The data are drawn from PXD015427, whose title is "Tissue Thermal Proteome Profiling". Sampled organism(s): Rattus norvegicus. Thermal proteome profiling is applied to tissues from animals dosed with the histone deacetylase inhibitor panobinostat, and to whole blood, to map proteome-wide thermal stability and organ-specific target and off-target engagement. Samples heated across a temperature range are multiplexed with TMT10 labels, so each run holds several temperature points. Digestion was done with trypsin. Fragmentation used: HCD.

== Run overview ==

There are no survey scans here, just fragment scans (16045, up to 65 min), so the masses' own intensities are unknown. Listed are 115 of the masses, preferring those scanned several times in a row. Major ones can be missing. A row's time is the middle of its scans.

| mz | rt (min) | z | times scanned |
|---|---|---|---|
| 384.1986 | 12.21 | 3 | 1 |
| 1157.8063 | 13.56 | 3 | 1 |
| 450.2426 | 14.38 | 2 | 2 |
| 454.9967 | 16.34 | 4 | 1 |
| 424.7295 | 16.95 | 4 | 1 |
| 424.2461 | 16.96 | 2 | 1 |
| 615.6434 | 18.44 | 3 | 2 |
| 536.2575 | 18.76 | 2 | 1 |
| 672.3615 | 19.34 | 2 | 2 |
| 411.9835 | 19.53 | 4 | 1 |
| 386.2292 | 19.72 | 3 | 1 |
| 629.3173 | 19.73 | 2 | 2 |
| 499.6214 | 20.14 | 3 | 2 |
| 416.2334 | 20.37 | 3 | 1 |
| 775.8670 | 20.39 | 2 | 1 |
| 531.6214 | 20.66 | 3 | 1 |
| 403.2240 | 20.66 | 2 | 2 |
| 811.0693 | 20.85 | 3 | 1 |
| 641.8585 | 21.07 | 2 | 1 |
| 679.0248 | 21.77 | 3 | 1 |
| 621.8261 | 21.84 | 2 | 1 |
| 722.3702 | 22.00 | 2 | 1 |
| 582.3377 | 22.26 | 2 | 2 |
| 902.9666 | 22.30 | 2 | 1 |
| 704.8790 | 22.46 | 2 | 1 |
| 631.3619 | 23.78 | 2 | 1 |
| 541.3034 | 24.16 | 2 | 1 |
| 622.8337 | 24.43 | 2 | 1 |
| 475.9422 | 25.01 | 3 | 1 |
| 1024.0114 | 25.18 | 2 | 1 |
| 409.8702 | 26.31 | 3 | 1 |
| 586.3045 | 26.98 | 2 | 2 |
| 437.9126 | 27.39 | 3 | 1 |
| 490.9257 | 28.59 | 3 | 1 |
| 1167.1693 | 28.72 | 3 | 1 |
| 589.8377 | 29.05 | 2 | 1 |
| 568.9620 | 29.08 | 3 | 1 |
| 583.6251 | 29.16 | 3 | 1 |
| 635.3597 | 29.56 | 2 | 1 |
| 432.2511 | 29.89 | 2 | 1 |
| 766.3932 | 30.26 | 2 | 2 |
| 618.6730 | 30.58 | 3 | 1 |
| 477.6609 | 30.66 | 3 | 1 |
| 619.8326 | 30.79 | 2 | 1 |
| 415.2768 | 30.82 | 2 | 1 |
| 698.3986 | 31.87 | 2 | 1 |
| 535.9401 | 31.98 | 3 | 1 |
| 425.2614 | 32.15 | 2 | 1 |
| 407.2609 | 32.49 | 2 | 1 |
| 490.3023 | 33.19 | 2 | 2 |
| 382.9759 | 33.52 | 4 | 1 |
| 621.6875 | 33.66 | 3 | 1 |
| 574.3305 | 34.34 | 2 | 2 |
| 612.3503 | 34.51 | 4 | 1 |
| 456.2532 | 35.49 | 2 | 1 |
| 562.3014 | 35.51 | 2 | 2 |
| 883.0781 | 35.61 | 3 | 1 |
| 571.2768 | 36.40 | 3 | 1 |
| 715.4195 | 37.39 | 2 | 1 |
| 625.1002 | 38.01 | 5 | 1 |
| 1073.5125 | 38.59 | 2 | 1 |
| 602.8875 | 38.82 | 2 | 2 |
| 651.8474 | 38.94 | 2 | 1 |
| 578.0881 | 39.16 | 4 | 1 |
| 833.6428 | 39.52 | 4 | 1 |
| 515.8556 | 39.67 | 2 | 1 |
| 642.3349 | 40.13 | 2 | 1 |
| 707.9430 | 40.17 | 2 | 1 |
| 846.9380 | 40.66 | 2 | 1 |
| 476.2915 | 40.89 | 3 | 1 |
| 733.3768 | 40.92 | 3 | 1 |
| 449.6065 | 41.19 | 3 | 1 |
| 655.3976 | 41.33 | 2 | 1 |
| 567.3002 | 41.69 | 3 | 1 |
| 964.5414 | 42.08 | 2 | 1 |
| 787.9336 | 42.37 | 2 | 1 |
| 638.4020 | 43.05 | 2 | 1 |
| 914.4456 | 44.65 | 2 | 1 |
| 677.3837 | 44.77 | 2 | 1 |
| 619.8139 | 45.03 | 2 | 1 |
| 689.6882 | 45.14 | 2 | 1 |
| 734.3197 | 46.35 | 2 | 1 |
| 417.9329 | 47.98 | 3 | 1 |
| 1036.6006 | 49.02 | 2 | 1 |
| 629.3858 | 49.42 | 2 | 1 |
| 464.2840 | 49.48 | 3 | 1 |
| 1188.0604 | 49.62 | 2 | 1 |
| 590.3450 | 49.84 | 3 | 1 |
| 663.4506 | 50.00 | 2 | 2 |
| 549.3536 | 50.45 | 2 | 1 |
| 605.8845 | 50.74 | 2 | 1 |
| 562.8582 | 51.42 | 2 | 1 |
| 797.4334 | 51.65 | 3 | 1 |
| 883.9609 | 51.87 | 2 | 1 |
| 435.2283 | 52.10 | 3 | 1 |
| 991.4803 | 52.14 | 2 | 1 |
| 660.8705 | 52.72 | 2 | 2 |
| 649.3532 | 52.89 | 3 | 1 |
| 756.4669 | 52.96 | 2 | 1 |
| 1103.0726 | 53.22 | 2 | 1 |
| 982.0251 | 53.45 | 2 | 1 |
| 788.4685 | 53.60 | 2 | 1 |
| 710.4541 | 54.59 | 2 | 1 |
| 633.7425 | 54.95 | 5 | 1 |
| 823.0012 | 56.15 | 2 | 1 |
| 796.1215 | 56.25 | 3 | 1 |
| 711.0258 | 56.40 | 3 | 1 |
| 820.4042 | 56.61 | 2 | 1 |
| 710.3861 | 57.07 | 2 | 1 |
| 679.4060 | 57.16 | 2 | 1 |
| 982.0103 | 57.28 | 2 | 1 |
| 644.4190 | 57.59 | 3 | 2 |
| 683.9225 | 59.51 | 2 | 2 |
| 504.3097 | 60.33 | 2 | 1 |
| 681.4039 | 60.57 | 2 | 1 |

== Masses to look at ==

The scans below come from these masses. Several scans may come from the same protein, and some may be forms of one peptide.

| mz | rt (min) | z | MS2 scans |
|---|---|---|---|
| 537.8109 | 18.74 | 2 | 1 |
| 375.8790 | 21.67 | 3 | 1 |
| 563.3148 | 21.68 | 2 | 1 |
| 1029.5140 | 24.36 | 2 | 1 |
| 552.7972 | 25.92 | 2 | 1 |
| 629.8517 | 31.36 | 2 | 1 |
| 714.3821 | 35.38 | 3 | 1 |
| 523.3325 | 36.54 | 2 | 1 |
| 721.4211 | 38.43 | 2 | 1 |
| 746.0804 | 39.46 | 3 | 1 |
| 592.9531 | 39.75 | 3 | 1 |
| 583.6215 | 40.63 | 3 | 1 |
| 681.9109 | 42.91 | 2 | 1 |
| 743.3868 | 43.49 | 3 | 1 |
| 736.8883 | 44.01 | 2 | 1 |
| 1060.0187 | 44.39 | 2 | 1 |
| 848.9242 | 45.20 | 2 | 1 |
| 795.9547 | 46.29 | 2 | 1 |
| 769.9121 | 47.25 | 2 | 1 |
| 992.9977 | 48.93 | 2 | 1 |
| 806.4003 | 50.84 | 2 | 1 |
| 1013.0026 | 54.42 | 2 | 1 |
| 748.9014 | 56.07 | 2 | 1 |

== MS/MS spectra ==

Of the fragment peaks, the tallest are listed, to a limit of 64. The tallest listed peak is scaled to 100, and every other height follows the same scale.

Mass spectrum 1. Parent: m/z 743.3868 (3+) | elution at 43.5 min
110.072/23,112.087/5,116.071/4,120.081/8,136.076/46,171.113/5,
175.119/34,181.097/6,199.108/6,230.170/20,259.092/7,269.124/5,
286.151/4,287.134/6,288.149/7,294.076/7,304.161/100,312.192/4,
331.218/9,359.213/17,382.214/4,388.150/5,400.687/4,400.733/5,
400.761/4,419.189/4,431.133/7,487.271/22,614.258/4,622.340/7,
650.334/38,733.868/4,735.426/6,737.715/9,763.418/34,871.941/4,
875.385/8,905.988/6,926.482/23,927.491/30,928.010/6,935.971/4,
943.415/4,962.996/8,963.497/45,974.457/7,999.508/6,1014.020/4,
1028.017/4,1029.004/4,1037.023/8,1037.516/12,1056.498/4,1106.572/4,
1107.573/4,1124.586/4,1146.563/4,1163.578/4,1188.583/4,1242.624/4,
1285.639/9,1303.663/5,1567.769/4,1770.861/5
Annotation:
* 175.119 = y1 +R
* 304.161 = y2 +E
* 419.189 = y3 +D
* 288.149 = y4²⁺ +R
* 359.213 = b1 +(+229.16)-E
* 487.271 = b2 +Q
* 650.334 = b3 +Y
* 763.418 = b4 +I
* 926.482 = b5 +Y
* 1124.586 = b7 +PT
* 962.996 = b14²⁺
* 286.151 = y2-H2O
* 287.134 = y2-NH3
* 875.385 = y7-NH3
* 974.457 = y8-NH3
* 1188.583 = y10-NH3
* 1285.639 = y11-NH3
* 1106.572 = b7-H2O
* 331.218 = a1
* 622.340 = a3
* 735.426 = a4
* 737.715 = prec-NH3³⁺
* 171.113 = int(PT-CO)
* 181.097 = int(PT-H2O)
* 199.108 = int(PT)
* 312.192 = int(PTI)
* 112.087 = imm(R-NH3)
* 136.076 = imm(Y)
* 230.170 = whole tag
* 1107.573 = b7-H2O iso1
Peptide candidates:
* (+229.16)-EQYIYPTIVSTERDER, very strong, 99%
Protein: Pseudouridylate synthase 1 homolog (Pus1, Q4KM92)

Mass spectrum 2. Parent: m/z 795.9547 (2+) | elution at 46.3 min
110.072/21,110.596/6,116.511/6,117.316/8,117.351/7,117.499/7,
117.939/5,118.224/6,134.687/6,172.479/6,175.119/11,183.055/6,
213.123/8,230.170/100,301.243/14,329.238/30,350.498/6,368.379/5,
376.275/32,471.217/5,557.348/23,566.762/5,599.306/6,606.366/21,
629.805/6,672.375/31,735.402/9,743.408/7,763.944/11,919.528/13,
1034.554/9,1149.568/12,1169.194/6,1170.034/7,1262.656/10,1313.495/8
Annotation: nothing assigned
Peptide candidates: none found

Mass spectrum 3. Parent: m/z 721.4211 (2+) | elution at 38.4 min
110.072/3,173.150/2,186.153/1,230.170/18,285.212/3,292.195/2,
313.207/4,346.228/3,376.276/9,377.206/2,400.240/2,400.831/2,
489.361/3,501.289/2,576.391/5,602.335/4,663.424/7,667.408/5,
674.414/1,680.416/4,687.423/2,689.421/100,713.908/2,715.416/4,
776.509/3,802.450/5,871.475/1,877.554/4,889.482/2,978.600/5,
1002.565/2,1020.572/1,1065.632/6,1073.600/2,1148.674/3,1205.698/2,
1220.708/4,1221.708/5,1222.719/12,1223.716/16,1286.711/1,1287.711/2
Annotation:
* 376.276 = y1 +K(+229.16)
* 489.361 = y2 +L
* 576.391 = y3 +S
* 663.424 = y4 +S
* 776.509 = y5 +L
* 877.554 = y6 +T
* 978.600 = y7 +T
* 1065.632 = y8 +S
* 377.206 = b1 +(+229.16)-M(+15.99)
* 400.240 = b2-CH4SO
* 501.289 = b3-CH4SO
* 602.335 = b4-CH4SO
* 715.416 = b5-CH4SO
* 802.450 = b6-CH4SO
* 889.482 = b7-CH4SO
* 1002.565 = b8-CH4SO
* 689.421 = prec-CH4SO²⁺
* 230.170 = whole tag
Peptide candidates:
* (+229.16)-M(+15.99)STTLSSLK(+229.16), very strong, 99%
Protein: Cytosolic phospholipase A2 (Pla2g4a, P50393)

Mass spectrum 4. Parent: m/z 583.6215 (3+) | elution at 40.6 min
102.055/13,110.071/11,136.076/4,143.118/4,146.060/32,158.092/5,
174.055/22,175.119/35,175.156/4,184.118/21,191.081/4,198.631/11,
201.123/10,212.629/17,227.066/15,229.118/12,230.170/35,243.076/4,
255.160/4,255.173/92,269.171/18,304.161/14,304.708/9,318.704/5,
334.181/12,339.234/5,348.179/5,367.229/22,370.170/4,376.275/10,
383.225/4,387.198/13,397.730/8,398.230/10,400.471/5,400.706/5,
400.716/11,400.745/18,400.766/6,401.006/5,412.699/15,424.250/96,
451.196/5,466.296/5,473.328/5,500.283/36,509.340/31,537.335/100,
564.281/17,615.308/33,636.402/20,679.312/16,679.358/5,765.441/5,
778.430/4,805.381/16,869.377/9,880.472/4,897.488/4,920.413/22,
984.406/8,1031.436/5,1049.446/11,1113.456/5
Annotation:
* 175.119 = y1 +R
* 304.161 = y2 +E
* 451.196 = y3 +M(+15.99)
* 564.281 = y4 +L
* 679.312 = y5 +D
* 869.377 = y6 +W(+3.99)
* 984.406 = y7 +D
* 1113.456 = y8 +E
* 367.229 = b1 +(+229.16)-H
* 184.118 = b1²⁺
* 424.250 = b2 +G
* 212.629 = b2²⁺
* 537.335 = b3 +I
* 269.171 = b3²⁺
* 636.402 = b4 +V
* 318.704 = b4²⁺
* 765.441 = b5 +E
* 383.225 = b5²⁺
* 880.472 = b6 +D
* 158.092 = y1-NH3
* 387.198 = y3-CH4SO
* 500.283 = y4-CH4SO
* 615.308 = y5-CH4SO
* 805.381 = y6-CH4SO
* 920.413 = y7-CH4SO
* 1049.446 = y8-CH4SO
* 339.234 = a1
* 509.340 = a3
* 201.123 = int(VE-CO)
* 229.118 = int(VE)
* 102.055 = imm(E)
* 110.071 = imm(H)
* 230.170 = whole tag
Peptide candidates:
* (+229.16)-HGIVEDW(+3.99)DLM(+15.99)ER, strong, 90%
Protein: Actin-related protein 3 (Actr3, Q4V7C7)

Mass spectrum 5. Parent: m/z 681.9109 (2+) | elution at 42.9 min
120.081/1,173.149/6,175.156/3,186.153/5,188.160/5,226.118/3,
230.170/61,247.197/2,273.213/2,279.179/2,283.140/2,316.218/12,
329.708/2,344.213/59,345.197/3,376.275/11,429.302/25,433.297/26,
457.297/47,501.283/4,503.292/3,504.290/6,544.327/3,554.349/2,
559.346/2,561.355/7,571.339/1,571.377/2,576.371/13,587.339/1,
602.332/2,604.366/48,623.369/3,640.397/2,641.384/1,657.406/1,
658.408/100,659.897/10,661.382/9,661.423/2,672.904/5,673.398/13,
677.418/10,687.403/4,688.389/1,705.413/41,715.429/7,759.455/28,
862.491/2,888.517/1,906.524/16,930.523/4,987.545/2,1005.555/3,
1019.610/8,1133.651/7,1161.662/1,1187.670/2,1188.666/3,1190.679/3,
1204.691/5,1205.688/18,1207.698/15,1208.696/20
Annotation:
* 376.275 = y1 +K(+229.16)
* 433.297 = y2 +G
* 561.355 = y3 +Q
* 658.408 = y4 +P
* 329.708 = y4²⁺
* 759.455 = y5 +T
* 906.524 = y6 +F
* 1019.610 = y7 +L
* 344.213 = b1 +(+229.16)-N
* 457.297 = b2 +L
* 604.366 = b3 +F
* 705.413 = b4 +T
* 930.523 = b6 +PQ
* 987.545 = b7 +G
* 544.327 = y3-NH3
* 640.397 = y4-H2O
* 641.384 = y4-NH3
* 888.517 = y6-H2O
* 587.339 = b3-NH3
* 687.403 = b4-H2O
* 688.389 = b4-NH3
* 316.218 = a1
* 429.302 = a2
* 576.371 = a3
* 677.418 = a4
* 672.904 = prec-H2O²⁺
* 673.398 = prec-NH3²⁺
* 226.118 = int(PQ)
* 283.140 = int(PQG)
* 120.081 = imm(F)
* 230.170 = whole tag
Peptide candidates:
* (+229.16)-NLFTPQGK(+229.16), very strong, 99%
Protein: Mitochondrial carnitine/acylcarnitine carrier protein (Slc25a20, P97521)

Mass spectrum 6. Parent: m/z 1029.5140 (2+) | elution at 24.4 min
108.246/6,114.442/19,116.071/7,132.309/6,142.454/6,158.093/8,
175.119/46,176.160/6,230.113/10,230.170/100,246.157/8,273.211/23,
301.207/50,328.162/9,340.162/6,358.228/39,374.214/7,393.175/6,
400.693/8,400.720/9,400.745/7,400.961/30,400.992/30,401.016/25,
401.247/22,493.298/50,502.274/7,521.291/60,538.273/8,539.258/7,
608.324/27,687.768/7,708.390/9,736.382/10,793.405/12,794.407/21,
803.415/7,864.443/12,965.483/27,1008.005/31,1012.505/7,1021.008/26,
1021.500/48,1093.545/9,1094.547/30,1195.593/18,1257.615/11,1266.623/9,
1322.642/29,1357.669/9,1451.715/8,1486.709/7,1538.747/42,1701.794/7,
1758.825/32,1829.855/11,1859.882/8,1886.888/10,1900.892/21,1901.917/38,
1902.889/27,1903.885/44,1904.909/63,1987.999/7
Annotation:
* 175.119 = y1 +R
* 246.157 = y2 +A
* 374.214 = y3 +Q
* 502.274 = y4 +Q
* 1322.642 = y12
* 301.207 = b1 +(+229.16)-A
* 358.228 = b2 +G
* 521.291 = b3 +Y
* 608.324 = b4 +S
* 736.382 = b5 +Q
* 793.405 = b6 +G
* 864.443 = b7 +A
* 965.483 = b8 +T
* 1093.545 = b9 +Q
* 1357.669 = b11 +YT
* 158.093 = y1-NH3
* 1538.747 = b13-H2O
* 273.211 = a1
* 493.298 = a3
* 708.390 = a5
* 1021.008 = prec-NH3²⁺
* 230.113 = int(GAT)
* 328.162 = int(QAQ)
* 393.175 = int(TQY)
* 230.170 = whole tag
Peptide candidates:
* (+229.16)-AGYSQGATQYTQAQQAR, very strong, 99%
Protein: Zinc finger RNA-binding protein (Zfr, Q562A2)

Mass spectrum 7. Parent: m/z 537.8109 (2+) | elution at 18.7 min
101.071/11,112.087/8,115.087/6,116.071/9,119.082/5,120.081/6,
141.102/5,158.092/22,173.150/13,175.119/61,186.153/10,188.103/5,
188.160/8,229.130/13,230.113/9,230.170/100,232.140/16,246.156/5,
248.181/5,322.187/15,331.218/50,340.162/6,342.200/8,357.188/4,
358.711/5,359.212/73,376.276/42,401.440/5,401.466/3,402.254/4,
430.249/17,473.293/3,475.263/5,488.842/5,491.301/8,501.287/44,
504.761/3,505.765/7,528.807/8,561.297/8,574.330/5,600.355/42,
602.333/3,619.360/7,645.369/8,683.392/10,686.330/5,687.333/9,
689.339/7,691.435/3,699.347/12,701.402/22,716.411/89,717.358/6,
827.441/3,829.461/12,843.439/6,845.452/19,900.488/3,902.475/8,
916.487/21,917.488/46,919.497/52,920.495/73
Annotation:
* 175.119 = y1 +R
* 246.156 = y2 +A
* 475.263 = y4 +TQ
* 574.330 = y5 +V
* 645.369 = y6 +A
* 716.411 = y7 +A
* 359.212 = b1 +(+229.16)-E
* 430.249 = b2 +A
* 501.287 = b3 +A
* 600.355 = b4 +V
* 701.402 = b5 +T
* 829.461 = b6 +Q
* 158.092 = y1-NH3
* 229.130 = y2-NH3
* 357.188 = y3-NH3
* 683.392 = b5-H2O
* 331.218 = a1
* 402.254 = a2
* 473.293 = a3
* 528.807 = prec-H2O²⁺
* 230.113 = int(TQ)
* 101.071 = imm(Q)
* 112.087 = imm(R-NH3)
* 230.170 = whole tag
Peptide candidates:
* (+229.16)-EAAVTQAR, very strong, 99%
Protein: Deformed epidermal autoregulatory factor 1 homolog (Deaf1, O88450)

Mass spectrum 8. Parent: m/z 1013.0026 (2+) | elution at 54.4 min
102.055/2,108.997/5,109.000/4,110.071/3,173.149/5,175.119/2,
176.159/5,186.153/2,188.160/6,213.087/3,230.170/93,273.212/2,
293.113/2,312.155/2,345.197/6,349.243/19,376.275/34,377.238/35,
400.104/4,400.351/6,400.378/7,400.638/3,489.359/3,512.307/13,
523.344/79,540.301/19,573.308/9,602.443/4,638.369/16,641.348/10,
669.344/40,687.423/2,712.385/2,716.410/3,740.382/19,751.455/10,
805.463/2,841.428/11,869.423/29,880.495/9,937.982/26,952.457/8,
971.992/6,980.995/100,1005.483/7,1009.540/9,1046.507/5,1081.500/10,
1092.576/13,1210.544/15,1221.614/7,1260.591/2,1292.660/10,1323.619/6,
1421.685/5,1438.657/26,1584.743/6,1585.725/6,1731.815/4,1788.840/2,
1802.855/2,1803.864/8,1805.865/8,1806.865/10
Annotation:
* 376.275 = y1 +K(+229.16)
* 523.344 = y2 +F
* 638.369 = y3 +D
* 751.455 = y4 +L
* 880.495 = y5 +E
* 1009.540 = y6 +E
* 377.238 = b1 +(+229.16)-F
* 540.301 = b2 +Y
* 669.344 = b3 +E
* 740.382 = b4 +A
* 869.423 = b5 +E
* 1092.576 = y7-CH4SO
* 1221.614 = y8-CH4SO
* 1292.660 = y9-CH4SO
* 952.457 = b6-CH4SO
* 1081.500 = b7-CH4SO
* 1210.544 = b8-CH4SO
* 1438.657 = b10-CH4SO
* 1585.725 = b11-CH4SO
* 349.243 = a1
* 512.307 = a2
* 641.348 = a3
* 712.385 = a4
* 841.428 = a5
* 980.995 = prec-CH4SO²⁺
* 293.113 = int(YE)
* 102.055 = imm(E)
* 230.170 = whole tag
Peptide candidates:
* (+229.16)-FYEAEM(+15.99)EELDFK(+229.16), very strong, 99%
Protein: Serpin B6 (Serpinb6a, A0ABK0LM84)

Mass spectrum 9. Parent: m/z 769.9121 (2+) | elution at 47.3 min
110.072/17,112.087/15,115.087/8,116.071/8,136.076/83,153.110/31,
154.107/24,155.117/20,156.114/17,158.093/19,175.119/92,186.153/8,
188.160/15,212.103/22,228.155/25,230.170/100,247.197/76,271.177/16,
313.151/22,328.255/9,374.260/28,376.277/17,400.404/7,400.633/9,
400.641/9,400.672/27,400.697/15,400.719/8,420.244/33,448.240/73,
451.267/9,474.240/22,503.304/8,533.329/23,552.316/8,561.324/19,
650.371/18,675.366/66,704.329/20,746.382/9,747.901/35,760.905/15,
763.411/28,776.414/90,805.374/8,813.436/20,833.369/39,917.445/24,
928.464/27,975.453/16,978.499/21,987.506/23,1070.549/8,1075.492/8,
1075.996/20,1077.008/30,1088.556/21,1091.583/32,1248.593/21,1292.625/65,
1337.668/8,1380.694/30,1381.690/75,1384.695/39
Annotation:
* 175.119 = y1 +R
* 451.267 = y3 +YL
* 552.316 = y4 +T
* 763.411 = y6 +PN
* 978.499 = y8 +NT
* 1091.583 = y9 +L
* 448.240 = b1 +(+229.16)-W(+31.99)
* 561.324 = b2 +L
* 675.366 = b3 +N
* 776.414 = b4 +T
* 987.506 = b6 +PN
* 1088.556 = b7 +T
* 158.093 = y1-NH3
* 271.177 = y2-NH3
* 746.382 = y6-NH3
* 1070.549 = b7-H2O
* 420.244 = a1
* 533.329 = a2
* 760.905 = prec-H2O²⁺
* 313.151 = int(NTP)
* 112.087 = imm(R-NH3)
* 136.076 = imm(Y)
* 230.170 = whole tag
Peptide candidates:
* (+229.16)-W(+31.99)LNTPNTYLR, strong, 90%
Protein: Beta-adducin (Add2, Q05764)

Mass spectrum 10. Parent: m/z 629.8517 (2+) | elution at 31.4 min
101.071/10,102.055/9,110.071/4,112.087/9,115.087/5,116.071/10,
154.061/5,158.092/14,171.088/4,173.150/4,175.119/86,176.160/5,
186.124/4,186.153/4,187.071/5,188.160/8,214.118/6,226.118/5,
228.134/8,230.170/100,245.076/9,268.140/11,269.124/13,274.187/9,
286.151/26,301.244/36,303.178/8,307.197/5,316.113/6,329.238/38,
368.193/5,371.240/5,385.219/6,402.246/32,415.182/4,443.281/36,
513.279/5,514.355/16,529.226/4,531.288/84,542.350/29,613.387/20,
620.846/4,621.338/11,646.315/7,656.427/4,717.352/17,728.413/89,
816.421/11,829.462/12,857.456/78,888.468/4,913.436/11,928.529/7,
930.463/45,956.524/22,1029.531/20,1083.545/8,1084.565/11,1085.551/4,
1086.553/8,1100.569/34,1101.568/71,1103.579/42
Annotation:
* 175.119 = y1 +R
* 303.178 = y2 +Q
* 402.246 = y3 +V
* 531.288 = y4 +E
* 646.315 = y5 +D
* 717.352 = y6 +A
* 816.421 = y7 +V
* 930.463 = y8 +N
* 329.238 = b1 +(+229.16)-V
* 443.281 = b2 +N
* 542.350 = b3 +V
* 613.387 = b4 +A
* 728.413 = b5 +D
* 857.456 = b6 +E
* 956.524 = b7 +V
* 158.092 = y1-NH3
* 286.151 = y2-NH3
* 385.219 = y3-NH3
* 513.279 = y4-H2O
* 913.436 = y8-NH3
* 301.244 = a1
* 514.355 = a3
* 829.462 = a6
* 928.529 = a7
* 620.846 = prec-H2O²⁺
* 621.338 = prec-NH3²⁺
* 186.124 = int(NV-CO)
* 187.071 = int(AD)
* 214.118 = int(NV)
* 228.134 = int(VQ)
* 245.076 = int(DE)
* 316.113 = int(ADE)
* 415.182 = int(VADE)
* 101.071 = imm(Q)
* 102.055 = imm(E)
* 112.087 = imm(R-NH3)
* 230.170 = whole tag
Peptide candidates:
* (+229.16)-VNVADEVQR, very strong, 99%
Protein: Beta-adducin (Add2, Q05764)

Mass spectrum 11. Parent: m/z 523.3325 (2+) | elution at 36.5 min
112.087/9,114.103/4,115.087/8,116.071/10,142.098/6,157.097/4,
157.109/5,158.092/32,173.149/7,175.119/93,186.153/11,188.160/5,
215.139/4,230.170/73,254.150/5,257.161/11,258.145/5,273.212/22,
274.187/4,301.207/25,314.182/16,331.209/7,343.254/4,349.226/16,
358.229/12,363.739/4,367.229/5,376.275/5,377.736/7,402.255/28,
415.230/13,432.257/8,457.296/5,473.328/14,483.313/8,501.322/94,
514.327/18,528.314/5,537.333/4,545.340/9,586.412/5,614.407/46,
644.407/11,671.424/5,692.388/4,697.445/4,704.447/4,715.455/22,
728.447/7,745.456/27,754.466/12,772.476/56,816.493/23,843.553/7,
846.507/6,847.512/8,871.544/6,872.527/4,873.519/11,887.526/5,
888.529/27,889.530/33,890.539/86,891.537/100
Annotation:
* 175.119 = y1 +R
* 274.187 = y2 +V
* 331.209 = y3 +G
* 432.257 = y4 +T
* 545.340 = y5 +L
* 644.407 = y6 +V
* 745.456 = y7 +T
* 301.207 = b1 +(+229.16)-A
* 402.255 = b2 +T
* 501.322 = b3 +V
* 614.407 = b4 +L
* 715.455 = b5 +T
* 772.476 = b6 +G
* 871.544 = b7 +V
* 157.109 = y1-H2O
* 158.092 = y1-NH3
* 257.161 = y2-NH3
* 314.182 = y3-NH3
* 415.230 = y4-NH3
* 528.314 = y5-NH3
* 483.313 = b3-H2O
* 697.445 = b5-H2O
* 754.466 = b6-H2O
* 273.212 = a1
* 473.328 = a3
* 586.412 = a4
* 843.553 = a7
* 514.327 = prec-H2O²⁺
* 157.097 = int(GV)
* 215.139 = int(LT)
* 258.145 = int(TGV)
* 112.087 = imm(R-NH3)
* 230.170 = whole tag
Peptide candidates:
* (+229.16)-ATVLTGVR, very strong, 99%
Protein: Eukaryotic translation initiation factor 2-alpha kinase 1 (Eif2ak1, Q63185)

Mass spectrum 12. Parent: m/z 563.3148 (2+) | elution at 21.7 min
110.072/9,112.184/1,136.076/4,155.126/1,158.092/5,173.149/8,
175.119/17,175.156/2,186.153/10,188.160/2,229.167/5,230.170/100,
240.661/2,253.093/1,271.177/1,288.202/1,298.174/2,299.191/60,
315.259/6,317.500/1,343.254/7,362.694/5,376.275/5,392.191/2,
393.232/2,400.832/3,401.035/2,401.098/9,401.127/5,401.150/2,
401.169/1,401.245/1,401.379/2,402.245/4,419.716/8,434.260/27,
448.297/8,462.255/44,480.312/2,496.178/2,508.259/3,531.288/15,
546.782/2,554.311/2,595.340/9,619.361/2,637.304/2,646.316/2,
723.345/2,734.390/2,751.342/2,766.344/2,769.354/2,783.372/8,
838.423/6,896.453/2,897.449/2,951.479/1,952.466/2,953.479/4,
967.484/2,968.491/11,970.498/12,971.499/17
Annotation:
* 175.119 = y1 +R
* 288.202 = y2 +L
* 402.245 = y3 +N
* 531.288 = y4 +E
* 646.316 = y5 +D
* 783.372 = y6 +H
* 392.191 = y6²⁺
* 343.254 = b1 +(+229.16)-I
* 480.312 = b2 +H
* 595.340 = b3 +D
* 362.694 = b4²⁺ +E
* 838.423 = b5 +N
* 419.716 = b5²⁺
* 158.092 = y1-NH3
* 271.177 = y2-NH3
* 766.344 = y6-NH3
* 315.259 = a1
* 554.311 = prec-H2O²⁺
* 496.178 = int(HDEN)
* 110.072 = imm(H)
* 230.170 = whole tag
Peptide candidates:
* (+229.16)-IHDENLR, very strong, 99%
Protein: Luc7-like protein (Luc7l3, D3ZFB2)

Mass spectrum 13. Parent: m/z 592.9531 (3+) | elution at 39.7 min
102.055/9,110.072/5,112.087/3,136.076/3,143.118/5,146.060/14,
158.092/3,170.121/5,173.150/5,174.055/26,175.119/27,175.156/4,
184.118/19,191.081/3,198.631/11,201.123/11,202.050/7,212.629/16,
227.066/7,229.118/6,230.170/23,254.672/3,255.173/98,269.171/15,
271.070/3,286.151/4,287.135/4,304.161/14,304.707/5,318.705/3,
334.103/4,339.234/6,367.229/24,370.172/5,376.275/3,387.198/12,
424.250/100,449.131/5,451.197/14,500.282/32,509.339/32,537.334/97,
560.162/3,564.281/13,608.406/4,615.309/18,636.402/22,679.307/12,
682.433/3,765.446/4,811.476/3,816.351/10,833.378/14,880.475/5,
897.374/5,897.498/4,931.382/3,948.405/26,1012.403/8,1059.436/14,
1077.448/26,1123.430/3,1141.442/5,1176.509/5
Relative to scan 4, this peptide measures about 27.99 Da heavier. Recurring here: that scan's b4²⁺, b5, b6, y1, y2, y3, y4 and y5. Moved by the same mass: scan 4's y6 to 897.374, y7 to 1012.403, y8 to 1141.442.
Annotation:
* 175.119 = y1 +R
* 304.161 = y2 +E
* 451.197 = y3 +M(+15.99)
* 564.281 = y4 +L
* 679.307 = y5 +D
* 897.374 = y6 +W(+31.99)
* 1012.403 = y7 +D
* 1141.442 = y8 +E
* 367.229 = b1 +(+229.16)-H
* 184.118 = b1²⁺
* 424.250 = b2 +G
* 212.629 = b2²⁺
* 537.334 = b3 +I
* 269.171 = b3²⁺
* 636.402 = b4 +V
* 318.705 = b4²⁺
* 765.446 = b5 +E
* 880.475 = b6 +D
* 158.092 = y1-NH3
* 286.151 = y2-H2O
* 287.135 = y2-NH3
* 387.198 = y3-CH4SO
* 500.282 = y4-CH4SO
* 615.309 = y5-CH4SO
* 833.378 = y6-CH4SO
* 948.405 = y7-CH4SO
* 1077.448 = y8-CH4SO
* 1123.430 = y8-H2O
* 1176.509 = y9-CH4SO
* 339.234 = a1
* 509.339 = a3
* 608.406 = a4
* 201.123 = int(VE-CO)
* 229.118 = int(VE)
* 334.103 = int(DW(+31.99))
* 449.131 = int(DW(+31.99)D)
* 102.055 = imm(E)
* 110.072 = imm(H)
* 112.087 = imm(R-NH3)
* 230.170 = whole tag
Peptide candidates:
* (+229.16)-HGIVEDW(+31.99)DLM(+15.99)ER, strong, 90%
Protein: Actin-related protein 3 (Actr3, Q4V7C7)

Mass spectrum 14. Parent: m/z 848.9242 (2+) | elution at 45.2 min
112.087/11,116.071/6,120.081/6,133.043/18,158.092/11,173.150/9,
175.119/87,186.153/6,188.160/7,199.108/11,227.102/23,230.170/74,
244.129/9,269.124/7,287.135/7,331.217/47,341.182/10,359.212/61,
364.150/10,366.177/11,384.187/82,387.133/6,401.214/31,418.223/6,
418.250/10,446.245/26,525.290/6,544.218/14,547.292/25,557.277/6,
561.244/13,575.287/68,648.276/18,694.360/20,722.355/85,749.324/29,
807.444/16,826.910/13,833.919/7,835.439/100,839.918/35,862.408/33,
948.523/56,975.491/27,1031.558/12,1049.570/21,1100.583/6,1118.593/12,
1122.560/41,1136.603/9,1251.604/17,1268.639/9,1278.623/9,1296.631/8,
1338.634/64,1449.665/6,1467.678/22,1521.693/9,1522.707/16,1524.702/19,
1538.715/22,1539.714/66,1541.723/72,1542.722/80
Annotation:
* 175.119 = y1 +R
* 401.214 = y3 +PE
* 561.244 = y4 +C(+57.02)
* 648.276 = y5 +S
* 749.324 = y6 +T
* 862.408 = y7 +L
* 975.491 = y8 +L
* 1122.560 = y9 +F
* 1251.604 = y10 +E
* 1338.634 = y11 +S
* 359.212 = b1 +(+229.16)-E
* 446.245 = b2 +S
* 575.287 = b3 +E
* 722.355 = b4 +F
* 835.439 = b5 +L
* 948.523 = b6 +L
* 1049.570 = b7 +T
* 1136.603 = b8 +S
* 1296.631 = b9 +C(+57.02)
* 158.092 = y1-NH3
* 287.135 = y2-NH3
* 384.187 = y3-NH3
* 544.218 = y4-NH3
* 557.277 = b3-H2O
* 1031.558 = b7-H2O
* 1118.593 = b8-H2O
* 1278.623 = b9-H2O
* 331.217 = a1
* 418.250 = a2
* 547.292 = a3
* 694.360 = a4
* 807.444 = a5
* 1268.639 = a9
* 839.918 = prec-H2O²⁺
* 199.108 = int(PE-CO)
* 227.102 = int(PE)
* 364.150 = int(SEF)
* 387.133 = int(C(+57.02)PE)
* 112.087 = imm(R-NH3)
* 120.081 = imm(F)
* 133.043 = imm(C(cam))
* 230.170 = whole tag
Peptide candidates:
* (+229.16)-ESEFLLTSC(+57.02)PER, very strong, 99%
Protein: IgG receptor FcRn large subunit p51 (Fcgrt, P13599)

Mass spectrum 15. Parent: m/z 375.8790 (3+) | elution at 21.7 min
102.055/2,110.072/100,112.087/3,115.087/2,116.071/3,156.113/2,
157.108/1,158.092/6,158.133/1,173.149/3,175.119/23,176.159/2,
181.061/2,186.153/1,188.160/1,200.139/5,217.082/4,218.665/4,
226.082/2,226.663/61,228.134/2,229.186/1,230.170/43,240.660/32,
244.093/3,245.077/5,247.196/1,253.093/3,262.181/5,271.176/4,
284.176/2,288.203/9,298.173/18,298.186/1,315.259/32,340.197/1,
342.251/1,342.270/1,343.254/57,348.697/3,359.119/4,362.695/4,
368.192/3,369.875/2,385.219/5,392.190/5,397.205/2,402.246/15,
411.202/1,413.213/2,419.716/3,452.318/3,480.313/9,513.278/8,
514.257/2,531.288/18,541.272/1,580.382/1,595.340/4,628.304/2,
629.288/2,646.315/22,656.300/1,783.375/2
The same neutral mass as scan 12, in a different charge state and at about the same time. The peaks in common include scan 12's b5²⁺, y1, y2, y3, y4, y5, y6 and y6²⁺.
Annotation:
* 175.119 = y1 +R
* 288.203 = y2 +L
* 402.246 = y3 +N
* 531.288 = y4 +E
* 646.315 = y5 +D
* 783.375 = y6 +H
* 392.190 = y6²⁺
* 343.254 = b1 +(+229.16)-I
* 480.313 = b2 +H
* 240.660 = b2²⁺
* 595.340 = b3 +D
* 298.173 = b3²⁺
* 362.695 = b4²⁺ +E
* 419.716 = b5²⁺ +N
* 157.108 = y1-H2O
* 158.092 = y1-NH3
* 271.176 = y2-NH3
* 385.219 = y3-NH3
* 513.278 = y4-H2O
* 514.257 = y4-NH3
* 628.304 = y5-H2O
* 629.288 = y5-NH3
* 411.202 = b5-NH3²⁺
* 315.259 = a1
* 452.318 = a2
* 369.875 = prec-H2O³⁺
* 200.139 = int(NL-CO)
* 217.082 = int(DE-CO)
* 226.082 = int(EN-H2O)
* 228.134 = int(NL)
* 244.093 = int(EN)
* 245.077 = int(DE)
* 253.093 = int(HD)
* 359.119 = int(DEN)
* 102.055 = imm(E)
* 110.072 = imm(H)
* 112.087 = imm(R-NH3)
* 230.170 = whole tag
Peptide candidates:
* (+229.16)-IHDENLR, very strong, 99%
Protein: Luc7-like protein (Luc7l3, D3ZFB2)

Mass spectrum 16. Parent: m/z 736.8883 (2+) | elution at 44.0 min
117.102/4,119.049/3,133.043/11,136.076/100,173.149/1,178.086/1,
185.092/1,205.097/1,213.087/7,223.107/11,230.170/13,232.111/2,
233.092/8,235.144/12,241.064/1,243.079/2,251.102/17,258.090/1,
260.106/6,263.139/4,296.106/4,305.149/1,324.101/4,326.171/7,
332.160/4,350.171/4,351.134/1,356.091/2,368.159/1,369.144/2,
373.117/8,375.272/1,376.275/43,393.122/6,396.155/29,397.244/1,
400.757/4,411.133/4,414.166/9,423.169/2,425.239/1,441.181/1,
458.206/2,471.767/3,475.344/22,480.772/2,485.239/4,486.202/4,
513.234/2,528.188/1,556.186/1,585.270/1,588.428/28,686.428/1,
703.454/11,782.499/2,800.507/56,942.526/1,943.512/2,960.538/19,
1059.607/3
Annotation:
* 376.275 = y1 +K(+229.16)
* 475.344 = y2 +V
* 588.428 = y3 +L
* 703.454 = y4 +D
* 800.507 = y5 +P
* 400.757 = y5²⁺
* 960.538 = y6 +C(+57.02)
* 480.772 = y6²⁺
* 1059.607 = y7 +V
* 251.102 = b2 +YS
* 414.166 = b3 +Y
* 513.234 = b4 +V
* 686.428 = y4-NH3
* 782.499 = y5-H2O
* 942.526 = y6-H2O
* 943.512 = y6-NH3
* 471.767 = y6-H2O²⁺
* 233.092 = b2-H2O
* 396.155 = b3-H2O
* 223.107 = a2
* 485.239 = a4
* 185.092 = int(PD-CO)
* 213.087 = int(PD)
* 232.111 = int(VC(+57.02)-CO)
* 235.144 = int(YV-CO)
* 258.090 = int(C(+57.02)P)
* 260.106 = int(VC(+57.02))
* 263.139 = int(YV)
* 326.171 = int(PDL)
* 332.160 = int(SYV-H2O)
* 350.171 = int(SYV)
* 373.117 = int(C(+57.02)PD)
* 423.169 = int(YVC(+57.02))
* 425.239 = int(PDLV)
* 486.202 = int(C(+57.02)PDL)
* 133.043 = imm(C(cam))
* 136.076 = imm(Y)
* 230.170 = whole tag
Peptide candidates:
* YSYVC(+57.02)PDLVK(+229.16), very strong, 99%
Protein: Actin-related protein 3 (Actr3, Q4V7C7)

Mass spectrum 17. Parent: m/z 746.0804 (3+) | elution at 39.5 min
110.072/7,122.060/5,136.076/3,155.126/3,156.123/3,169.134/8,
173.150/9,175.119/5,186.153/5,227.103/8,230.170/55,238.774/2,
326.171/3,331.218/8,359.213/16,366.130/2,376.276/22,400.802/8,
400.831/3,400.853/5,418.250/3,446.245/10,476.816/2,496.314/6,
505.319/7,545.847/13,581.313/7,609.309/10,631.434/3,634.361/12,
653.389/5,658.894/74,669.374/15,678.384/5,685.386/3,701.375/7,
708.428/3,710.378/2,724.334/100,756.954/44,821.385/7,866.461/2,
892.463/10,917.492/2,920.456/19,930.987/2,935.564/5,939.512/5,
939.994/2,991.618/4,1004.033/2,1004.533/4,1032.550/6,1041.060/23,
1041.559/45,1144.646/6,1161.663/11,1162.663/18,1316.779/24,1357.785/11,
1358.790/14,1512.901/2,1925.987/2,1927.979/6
Annotation:
* 376.276 = y1 +K(+229.16)
* 505.319 = y2 +E
* 634.361 = y3 +E
* 991.618 = y4 +K(+229.16)
* 496.314 = y4²⁺
* 545.847 = y5²⁺ +V
* 1316.779 = y7 +PE
* 658.894 = y7²⁺
* 708.428 = y8²⁺ +V
* 1512.901 = y9 +P
* 756.954 = y9²⁺
* 939.512 = y12²⁺ +SYD
* 359.213 = b1 +(+229.16)-E
* 446.245 = b2 +S
* 609.309 = b3 +Y
* 724.334 = b4 +D
* 821.385 = b5 +P
* 920.456 = b6 +V
* 866.461 = b11²⁺
* 930.987 = b12²⁺ +E
* 331.218 = a1
* 418.250 = a2
* 581.313 = a3
* 892.463 = a6
* 227.103 = int(PE)
* 326.171 = int(VPE)
* 366.130 = int(SYD)
* 136.076 = imm(Y)
* 230.170 = whole tag
Peptide candidates:
* (+229.16)-ESYDPVPEVK(+229.16)EEK(+229.16), very strong, 99%
Protein: Hydroxysteroid dehydrogenase-like protein 2 (Hsdl2, Q4V8F9)

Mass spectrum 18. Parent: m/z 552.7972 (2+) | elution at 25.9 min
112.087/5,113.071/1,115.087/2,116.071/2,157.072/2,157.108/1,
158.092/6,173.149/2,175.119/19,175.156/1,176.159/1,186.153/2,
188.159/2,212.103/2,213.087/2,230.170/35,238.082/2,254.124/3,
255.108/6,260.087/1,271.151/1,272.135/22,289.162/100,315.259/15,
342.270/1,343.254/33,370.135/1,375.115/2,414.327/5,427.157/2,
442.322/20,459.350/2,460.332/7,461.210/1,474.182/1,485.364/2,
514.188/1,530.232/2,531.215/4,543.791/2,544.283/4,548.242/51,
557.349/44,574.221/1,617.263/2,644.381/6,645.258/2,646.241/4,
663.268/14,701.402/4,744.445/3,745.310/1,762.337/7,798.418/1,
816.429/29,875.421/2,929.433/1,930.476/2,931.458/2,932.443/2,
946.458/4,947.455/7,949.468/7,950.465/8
Annotation:
* 175.119 = y1 +R
* 289.162 = y2 +N
* 461.210 = y4 +GD
* 548.242 = y5 +S
* 663.268 = y6 +N(+0.98)
* 762.337 = y7 +V
* 343.254 = b1 +(+229.16)-L
* 442.322 = b2 +V
* 557.349 = b3 +N(+0.98)
* 644.381 = b4 +S
* 701.402 = b5 +G
* 816.429 = b6 +D
* 930.476 = b7 +N
* 157.108 = y1-H2O
* 158.092 = y1-NH3
* 271.151 = y2-H2O
* 272.135 = y2-NH3
* 530.232 = y5-H2O
* 531.215 = y5-NH3
* 645.258 = y6-H2O
* 646.241 = y6-NH3
* 745.310 = y7-NH3
* 798.418 = b6-H2O
* 315.259 = a1
* 414.327 = a2
* 543.791 = prec-H2O²⁺
* 544.283 = prec-NH3²⁺
* 260.087 = int(N(+0.98)SG)
* 375.115 = int(N(+0.98)SGD)
* 112.087 = imm(R-NH3)
* 230.170 = whole tag
Peptide candidates:
* (+229.16)-LVN(+0.98)SGDNR, very strong, 99%
Protein: Scavenger receptor cysteine-rich type 1 protein M130 (Cd163, A0A0G2JVY2)

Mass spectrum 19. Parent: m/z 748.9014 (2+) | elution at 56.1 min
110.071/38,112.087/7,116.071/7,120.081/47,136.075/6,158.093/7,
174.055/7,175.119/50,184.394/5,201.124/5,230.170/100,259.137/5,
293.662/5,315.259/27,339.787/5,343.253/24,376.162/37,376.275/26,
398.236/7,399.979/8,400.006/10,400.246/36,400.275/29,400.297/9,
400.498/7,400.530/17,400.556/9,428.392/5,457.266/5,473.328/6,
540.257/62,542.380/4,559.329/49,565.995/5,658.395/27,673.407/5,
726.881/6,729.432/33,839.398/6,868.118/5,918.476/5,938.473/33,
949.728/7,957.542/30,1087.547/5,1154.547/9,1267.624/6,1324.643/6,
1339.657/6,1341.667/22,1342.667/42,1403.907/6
Annotation:
* 175.119 = y1 +R
* 540.257 = y3 +FW(+31.99)
* 839.398 = y6 +ALD
* 938.473 = y7 +V
* 1154.547 = y9 +TD
* 343.253 = b1 +(+229.16)-I
* 559.329 = b3 +TD
* 658.395 = b4 +V
* 729.432 = b5 +A
* 957.542 = b7 +LD
* 158.093 = y1-NH3
* 376.162 = y2-NH3
* 315.259 = a1
* 112.087 = imm(R-NH3)
* 120.081 = imm(F)
* 230.170 = whole tag
Peptide candidates:
* (+229.16)-ITDVALDFW(+31.99)R, strong, 90%
Protein: Torsin-1A (Tor1a, Q68G38)

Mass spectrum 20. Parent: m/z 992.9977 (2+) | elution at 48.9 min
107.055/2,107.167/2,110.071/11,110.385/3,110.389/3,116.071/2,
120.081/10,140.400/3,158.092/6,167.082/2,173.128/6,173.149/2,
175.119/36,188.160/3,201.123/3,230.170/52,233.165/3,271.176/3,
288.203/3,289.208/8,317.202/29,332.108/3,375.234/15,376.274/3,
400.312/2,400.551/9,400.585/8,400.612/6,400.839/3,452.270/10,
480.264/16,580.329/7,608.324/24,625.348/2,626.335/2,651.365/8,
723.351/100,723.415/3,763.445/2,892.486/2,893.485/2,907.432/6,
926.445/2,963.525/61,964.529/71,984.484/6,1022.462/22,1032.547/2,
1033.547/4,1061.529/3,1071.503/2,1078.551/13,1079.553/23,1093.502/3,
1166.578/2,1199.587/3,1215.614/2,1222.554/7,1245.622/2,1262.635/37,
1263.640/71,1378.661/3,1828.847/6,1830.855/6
Annotation:
* 175.119 = y1 +R
* 288.203 = y2 +I
* 375.234 = y3 +S
* 892.486 = y7
* 963.525 = y8 +A
* 1078.551 = y9 +N(+0.98)
* 1262.635 = y11 +PS
* 317.202 = b1 +(+229.16)-S
* 480.264 = b2 +Y
* 608.324 = b3 +Q
* 723.351 = b4 +D
* 907.432 = b6 +PS
* 1022.462 = b7 +N(+0.98)
* 1093.502 = b8 +A
* 158.092 = y1-NH3
* 271.176 = y2-NH3
* 1061.529 = y9-NH3
* 289.208 = a1
* 452.270 = a2
* 580.329 = a3
* 984.484 = prec-NH3²⁺
* 173.128 = int(SI-CO)
* 201.123 = int(SI)
* 120.081 = imm(F)
* 230.170 = whole tag
* 893.485 = y7 iso1
* 964.529 = y8 iso1
Peptide candidates:
* (+229.16)-SYQDPSN(+0.98)AQFLESIR, very strong, 99%
Protein: NSFL1 cofactor p47 (Nsfl1c, O35987)

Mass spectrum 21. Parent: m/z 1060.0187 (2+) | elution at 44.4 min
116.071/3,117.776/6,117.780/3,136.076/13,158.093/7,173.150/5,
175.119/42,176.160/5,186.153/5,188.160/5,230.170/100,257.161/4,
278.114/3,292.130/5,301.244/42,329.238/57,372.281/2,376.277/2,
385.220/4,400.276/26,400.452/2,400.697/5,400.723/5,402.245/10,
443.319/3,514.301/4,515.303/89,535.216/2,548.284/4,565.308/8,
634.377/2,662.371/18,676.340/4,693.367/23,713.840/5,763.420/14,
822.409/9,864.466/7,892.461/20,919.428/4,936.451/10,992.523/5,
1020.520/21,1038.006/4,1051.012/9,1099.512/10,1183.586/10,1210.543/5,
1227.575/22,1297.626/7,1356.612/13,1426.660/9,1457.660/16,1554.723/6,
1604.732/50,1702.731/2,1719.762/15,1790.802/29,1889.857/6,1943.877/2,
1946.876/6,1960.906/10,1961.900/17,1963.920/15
Annotation:
* 175.119 = y1 +R
* 402.245 = y4 +GAV
* 565.308 = y5 +Y
* 693.367 = y6 +Q
* 822.409 = y7 +E
* 936.451 = y8 +N
* 1099.512 = y9 +Y
* 1227.575 = y10 +Q
* 1356.612 = y11 +E
* 1457.660 = y12 +T
* 1604.732 = y13 +F
* 1719.762 = y14 +D
* 1790.802 = y15 +A
* 329.238 = b1 +(+229.16)-V
* 400.276 = b2 +A
* 515.303 = b3 +D
* 662.371 = b4 +F
* 763.420 = b5 +T
* 892.461 = b6 +E
* 1020.520 = b7 +Q
* 1183.586 = b8 +Y
* 1297.626 = b9 +N
* 1426.660 = b10 +E
* 1554.723 = b11 +Q
* 158.093 = y1-NH3
* 257.161 = y2-NH3
* 385.220 = y4-NH3
* 548.284 = y5-NH3
* 676.340 = y6-NH3
* 919.428 = y8-NH3
* 1210.543 = y10-NH3
* 1702.731 = y14-NH3
* 301.244 = a1
* 372.281 = a2
* 634.377 = a4
* 864.466 = a6
* 992.523 = a7
* 1051.012 = prec-H2O²⁺
* 278.114 = int(YN)
* 292.130 = int(QY)
* 535.216 = int(EQYN)
* 136.076 = imm(Y)
* 230.170 = whole tag
Peptide candidates:
* (+229.16)-VADFTEQYNEQYGAVR, very strong, 99%
Protein: RNA-binding protein 4B (Rbm4b, Q64LC9)

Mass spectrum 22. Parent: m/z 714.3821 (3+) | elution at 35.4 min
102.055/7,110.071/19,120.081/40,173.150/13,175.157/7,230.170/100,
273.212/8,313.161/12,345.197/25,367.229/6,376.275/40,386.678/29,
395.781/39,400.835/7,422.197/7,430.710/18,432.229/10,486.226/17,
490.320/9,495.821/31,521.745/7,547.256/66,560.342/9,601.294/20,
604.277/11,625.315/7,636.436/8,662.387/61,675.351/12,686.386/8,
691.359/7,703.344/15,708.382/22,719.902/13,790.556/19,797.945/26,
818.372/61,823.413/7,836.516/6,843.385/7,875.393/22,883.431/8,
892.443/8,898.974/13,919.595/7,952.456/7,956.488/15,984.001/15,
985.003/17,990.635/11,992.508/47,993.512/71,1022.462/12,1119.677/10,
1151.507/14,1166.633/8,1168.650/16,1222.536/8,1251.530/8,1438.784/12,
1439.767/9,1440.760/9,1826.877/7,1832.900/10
Annotation:
* 376.275 = y1 +K(+229.16)
* 790.556 = y3 +GK(+229.16)
* 395.781 = y3²⁺
* 919.595 = y4 +E
* 990.635 = y5 +A
* 495.821 = y5²⁺
* 1119.677 = y6 +E
* 560.342 = y6²⁺
* 662.387 = y8²⁺ +GF
* 1438.784 = y9 +D
* 719.902 = y9²⁺
* 797.945 = y11²⁺ +GV
* 898.974 = y13²⁺ +SD
* 345.197 = b1 +(+229.16)-D
* 432.229 = b2 +S
* 547.256 = b3 +D
* 604.277 = b4 +G
* 703.344 = b5 +V
* 818.372 = b6 +D
* 875.393 = b7 +G
* 1022.462 = b8 +F
* 1151.507 = b9 +E
* 1222.536 = b10 +A
* 883.431 = b13²⁺ +EGK(+229.16)
* 675.351 = a5
* 708.382 = prec-H2O³⁺
* 102.055 = imm(E)
* 120.081 = imm(F)
* 230.170 = whole tag
Peptide candidates:
* (+229.16)-DSDGVDGFEAEGK(+229.16)K(+229.16), very strong, 99%
Protein: Zinc finger RNA-binding protein (Zfr, Q562A2)

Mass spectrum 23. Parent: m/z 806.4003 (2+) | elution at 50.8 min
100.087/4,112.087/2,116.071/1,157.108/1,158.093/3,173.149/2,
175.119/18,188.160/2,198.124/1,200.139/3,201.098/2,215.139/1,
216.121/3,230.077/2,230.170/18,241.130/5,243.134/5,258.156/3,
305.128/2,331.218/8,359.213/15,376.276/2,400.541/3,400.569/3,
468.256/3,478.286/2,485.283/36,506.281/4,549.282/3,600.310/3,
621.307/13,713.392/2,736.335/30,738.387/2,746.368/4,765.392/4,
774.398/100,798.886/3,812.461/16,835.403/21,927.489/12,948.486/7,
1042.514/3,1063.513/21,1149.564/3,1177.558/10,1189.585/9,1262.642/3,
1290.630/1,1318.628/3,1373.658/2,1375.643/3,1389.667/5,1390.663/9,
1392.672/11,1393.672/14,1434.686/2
Annotation:
* 175.119 = y1 +R
* 549.282 = y4 +NIM(+15.99)
* 359.213 = b1 +(+229.16)-E
* 506.281 = b2 +F
* 621.307 = b3 +D
* 736.335 = b4 +D
* 835.403 = b5 +V
* 948.486 = b6 +I
* 1063.513 = b7 +D
* 1177.558 = b8 +N
* 1290.630 = b9 +I
* 157.108 = y1-H2O
* 158.093 = y1-NH3
* 258.156 = y2-CH4SO
* 305.128 = y2-NH3
* 485.283 = y4-CH4SO
* 600.310 = y5-CH4SO
* 713.392 = y6-CH4SO
* 812.461 = y7-CH4SO
* 927.489 = y8-CH4SO
* 1042.514 = y9-CH4SO
* 1189.585 = y10-CH4SO
* 331.218 = a1
* 478.286 = a2
* 1149.564 = a8
* 1262.642 = a9
* 774.398 = prec-CH4SO²⁺
* 112.087 = imm(R-NH3)
* 230.170 = whole tag
Peptide candidates:
* (+229.16)-EFDDVIDNIM(+15.99)R, very strong, 99%
Protein: Transcription factor EB (Tfeb, A0A8I6ATP3)

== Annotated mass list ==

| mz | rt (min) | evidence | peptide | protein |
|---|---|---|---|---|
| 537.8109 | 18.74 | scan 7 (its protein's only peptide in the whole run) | (+229.16)-EAAVTQAR | Deaf1 (rests on one peptide) |
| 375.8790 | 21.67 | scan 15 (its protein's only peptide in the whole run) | (+229.16)-IHDENLR | Luc7l3 (rests on one peptide) |
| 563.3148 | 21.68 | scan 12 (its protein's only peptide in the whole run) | (+229.16)-IHDENLR | Luc7l3 (rests on one peptide) |
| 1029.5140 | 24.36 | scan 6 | (+229.16)-AGYSQGATQYTQAQQAR | Zfr |
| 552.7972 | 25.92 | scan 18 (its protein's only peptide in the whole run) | (+229.16)-LVN(+0.98)SGDNR | Cd163 (rests on one peptide) |
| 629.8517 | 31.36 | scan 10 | (+229.16)-VNVADEVQR | Add2 |
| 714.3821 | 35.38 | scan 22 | (+229.16)-DSDGVDGFEAEGK(+229.16)K(+229.16) | Zfr |
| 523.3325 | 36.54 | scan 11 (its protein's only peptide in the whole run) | (+229.16)-ATVLTGVR | Eif2ak1 (rests on one peptide) |
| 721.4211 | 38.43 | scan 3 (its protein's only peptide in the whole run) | (+229.16)-M(+15.99)STTLSSLK(+229.16) | Pla2g4a (rests on one peptide) |
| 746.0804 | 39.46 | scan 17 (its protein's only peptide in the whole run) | (+229.16)-ESYDPVPEVK(+229.16)EEK(+229.16) | Hsdl2 (rests on one peptide) |
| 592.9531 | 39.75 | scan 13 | (+229.16)-HGIVEDW(+31.99)DLM(+15.99)ER | Actr3 |
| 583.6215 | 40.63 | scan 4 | (+229.16)-HGIVEDW(+3.99)DLM(+15.99)ER | Actr3 |
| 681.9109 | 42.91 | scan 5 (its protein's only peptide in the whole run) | (+229.16)-NLFTPQGK(+229.16) | Slc25a20 (rests on one peptide) |
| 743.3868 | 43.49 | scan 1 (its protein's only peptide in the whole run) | (+229.16)-EQYIYPTIVSTERDER | Pus1 (rests on one peptide) |
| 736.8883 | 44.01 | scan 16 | YSYVC(+57.02)PDLVK(+229.16) | Actr3 |
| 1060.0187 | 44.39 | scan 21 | (+229.16)-VADFTEQYNEQYGAVR | Rbm4b |
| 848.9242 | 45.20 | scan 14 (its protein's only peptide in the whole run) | (+229.16)-ESEFLLTSC(+57.02)PER | Fcgrt (rests on one peptide) |
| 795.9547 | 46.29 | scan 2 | unknown | - |
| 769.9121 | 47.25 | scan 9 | (+229.16)-W(+31.99)LNTPNTYLR | Add2 |
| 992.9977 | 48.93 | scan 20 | (+229.16)-SYQDPSN(+0.98)AQFLESIR | Nsfl1c |
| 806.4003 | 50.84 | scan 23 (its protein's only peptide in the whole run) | (+229.16)-EFDDVIDNIM(+15.99)R | Tfeb (rests on one peptide) |
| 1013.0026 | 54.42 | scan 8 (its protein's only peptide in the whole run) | (+229.16)-FYEAEM(+15.99)EELDFK(+229.16) | Serpinb6a (rests on one peptide) |
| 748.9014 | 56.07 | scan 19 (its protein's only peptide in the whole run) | (+229.16)-ITDVALDFW(+31.99)R | Tor1a (rests on one peptide) |

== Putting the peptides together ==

- Scans 4, 13 and 16: 2 peptides of Actin-related protein 3 (Actr3, Q4V7C7). These scans cover residues 80-91 and 231-240 of its 418 residues.
- Scans 6 and 22: 2 peptides of Zinc finger RNA-binding protein (Zfr, Q562A2). These scans cover residues 192-208 and 1052-1065 of its 1073 residues.
- Scans 9 and 10: 2 peptides of Beta-adducin (Add2, Q05764). These scans cover residues 433-451 of its 725 residues.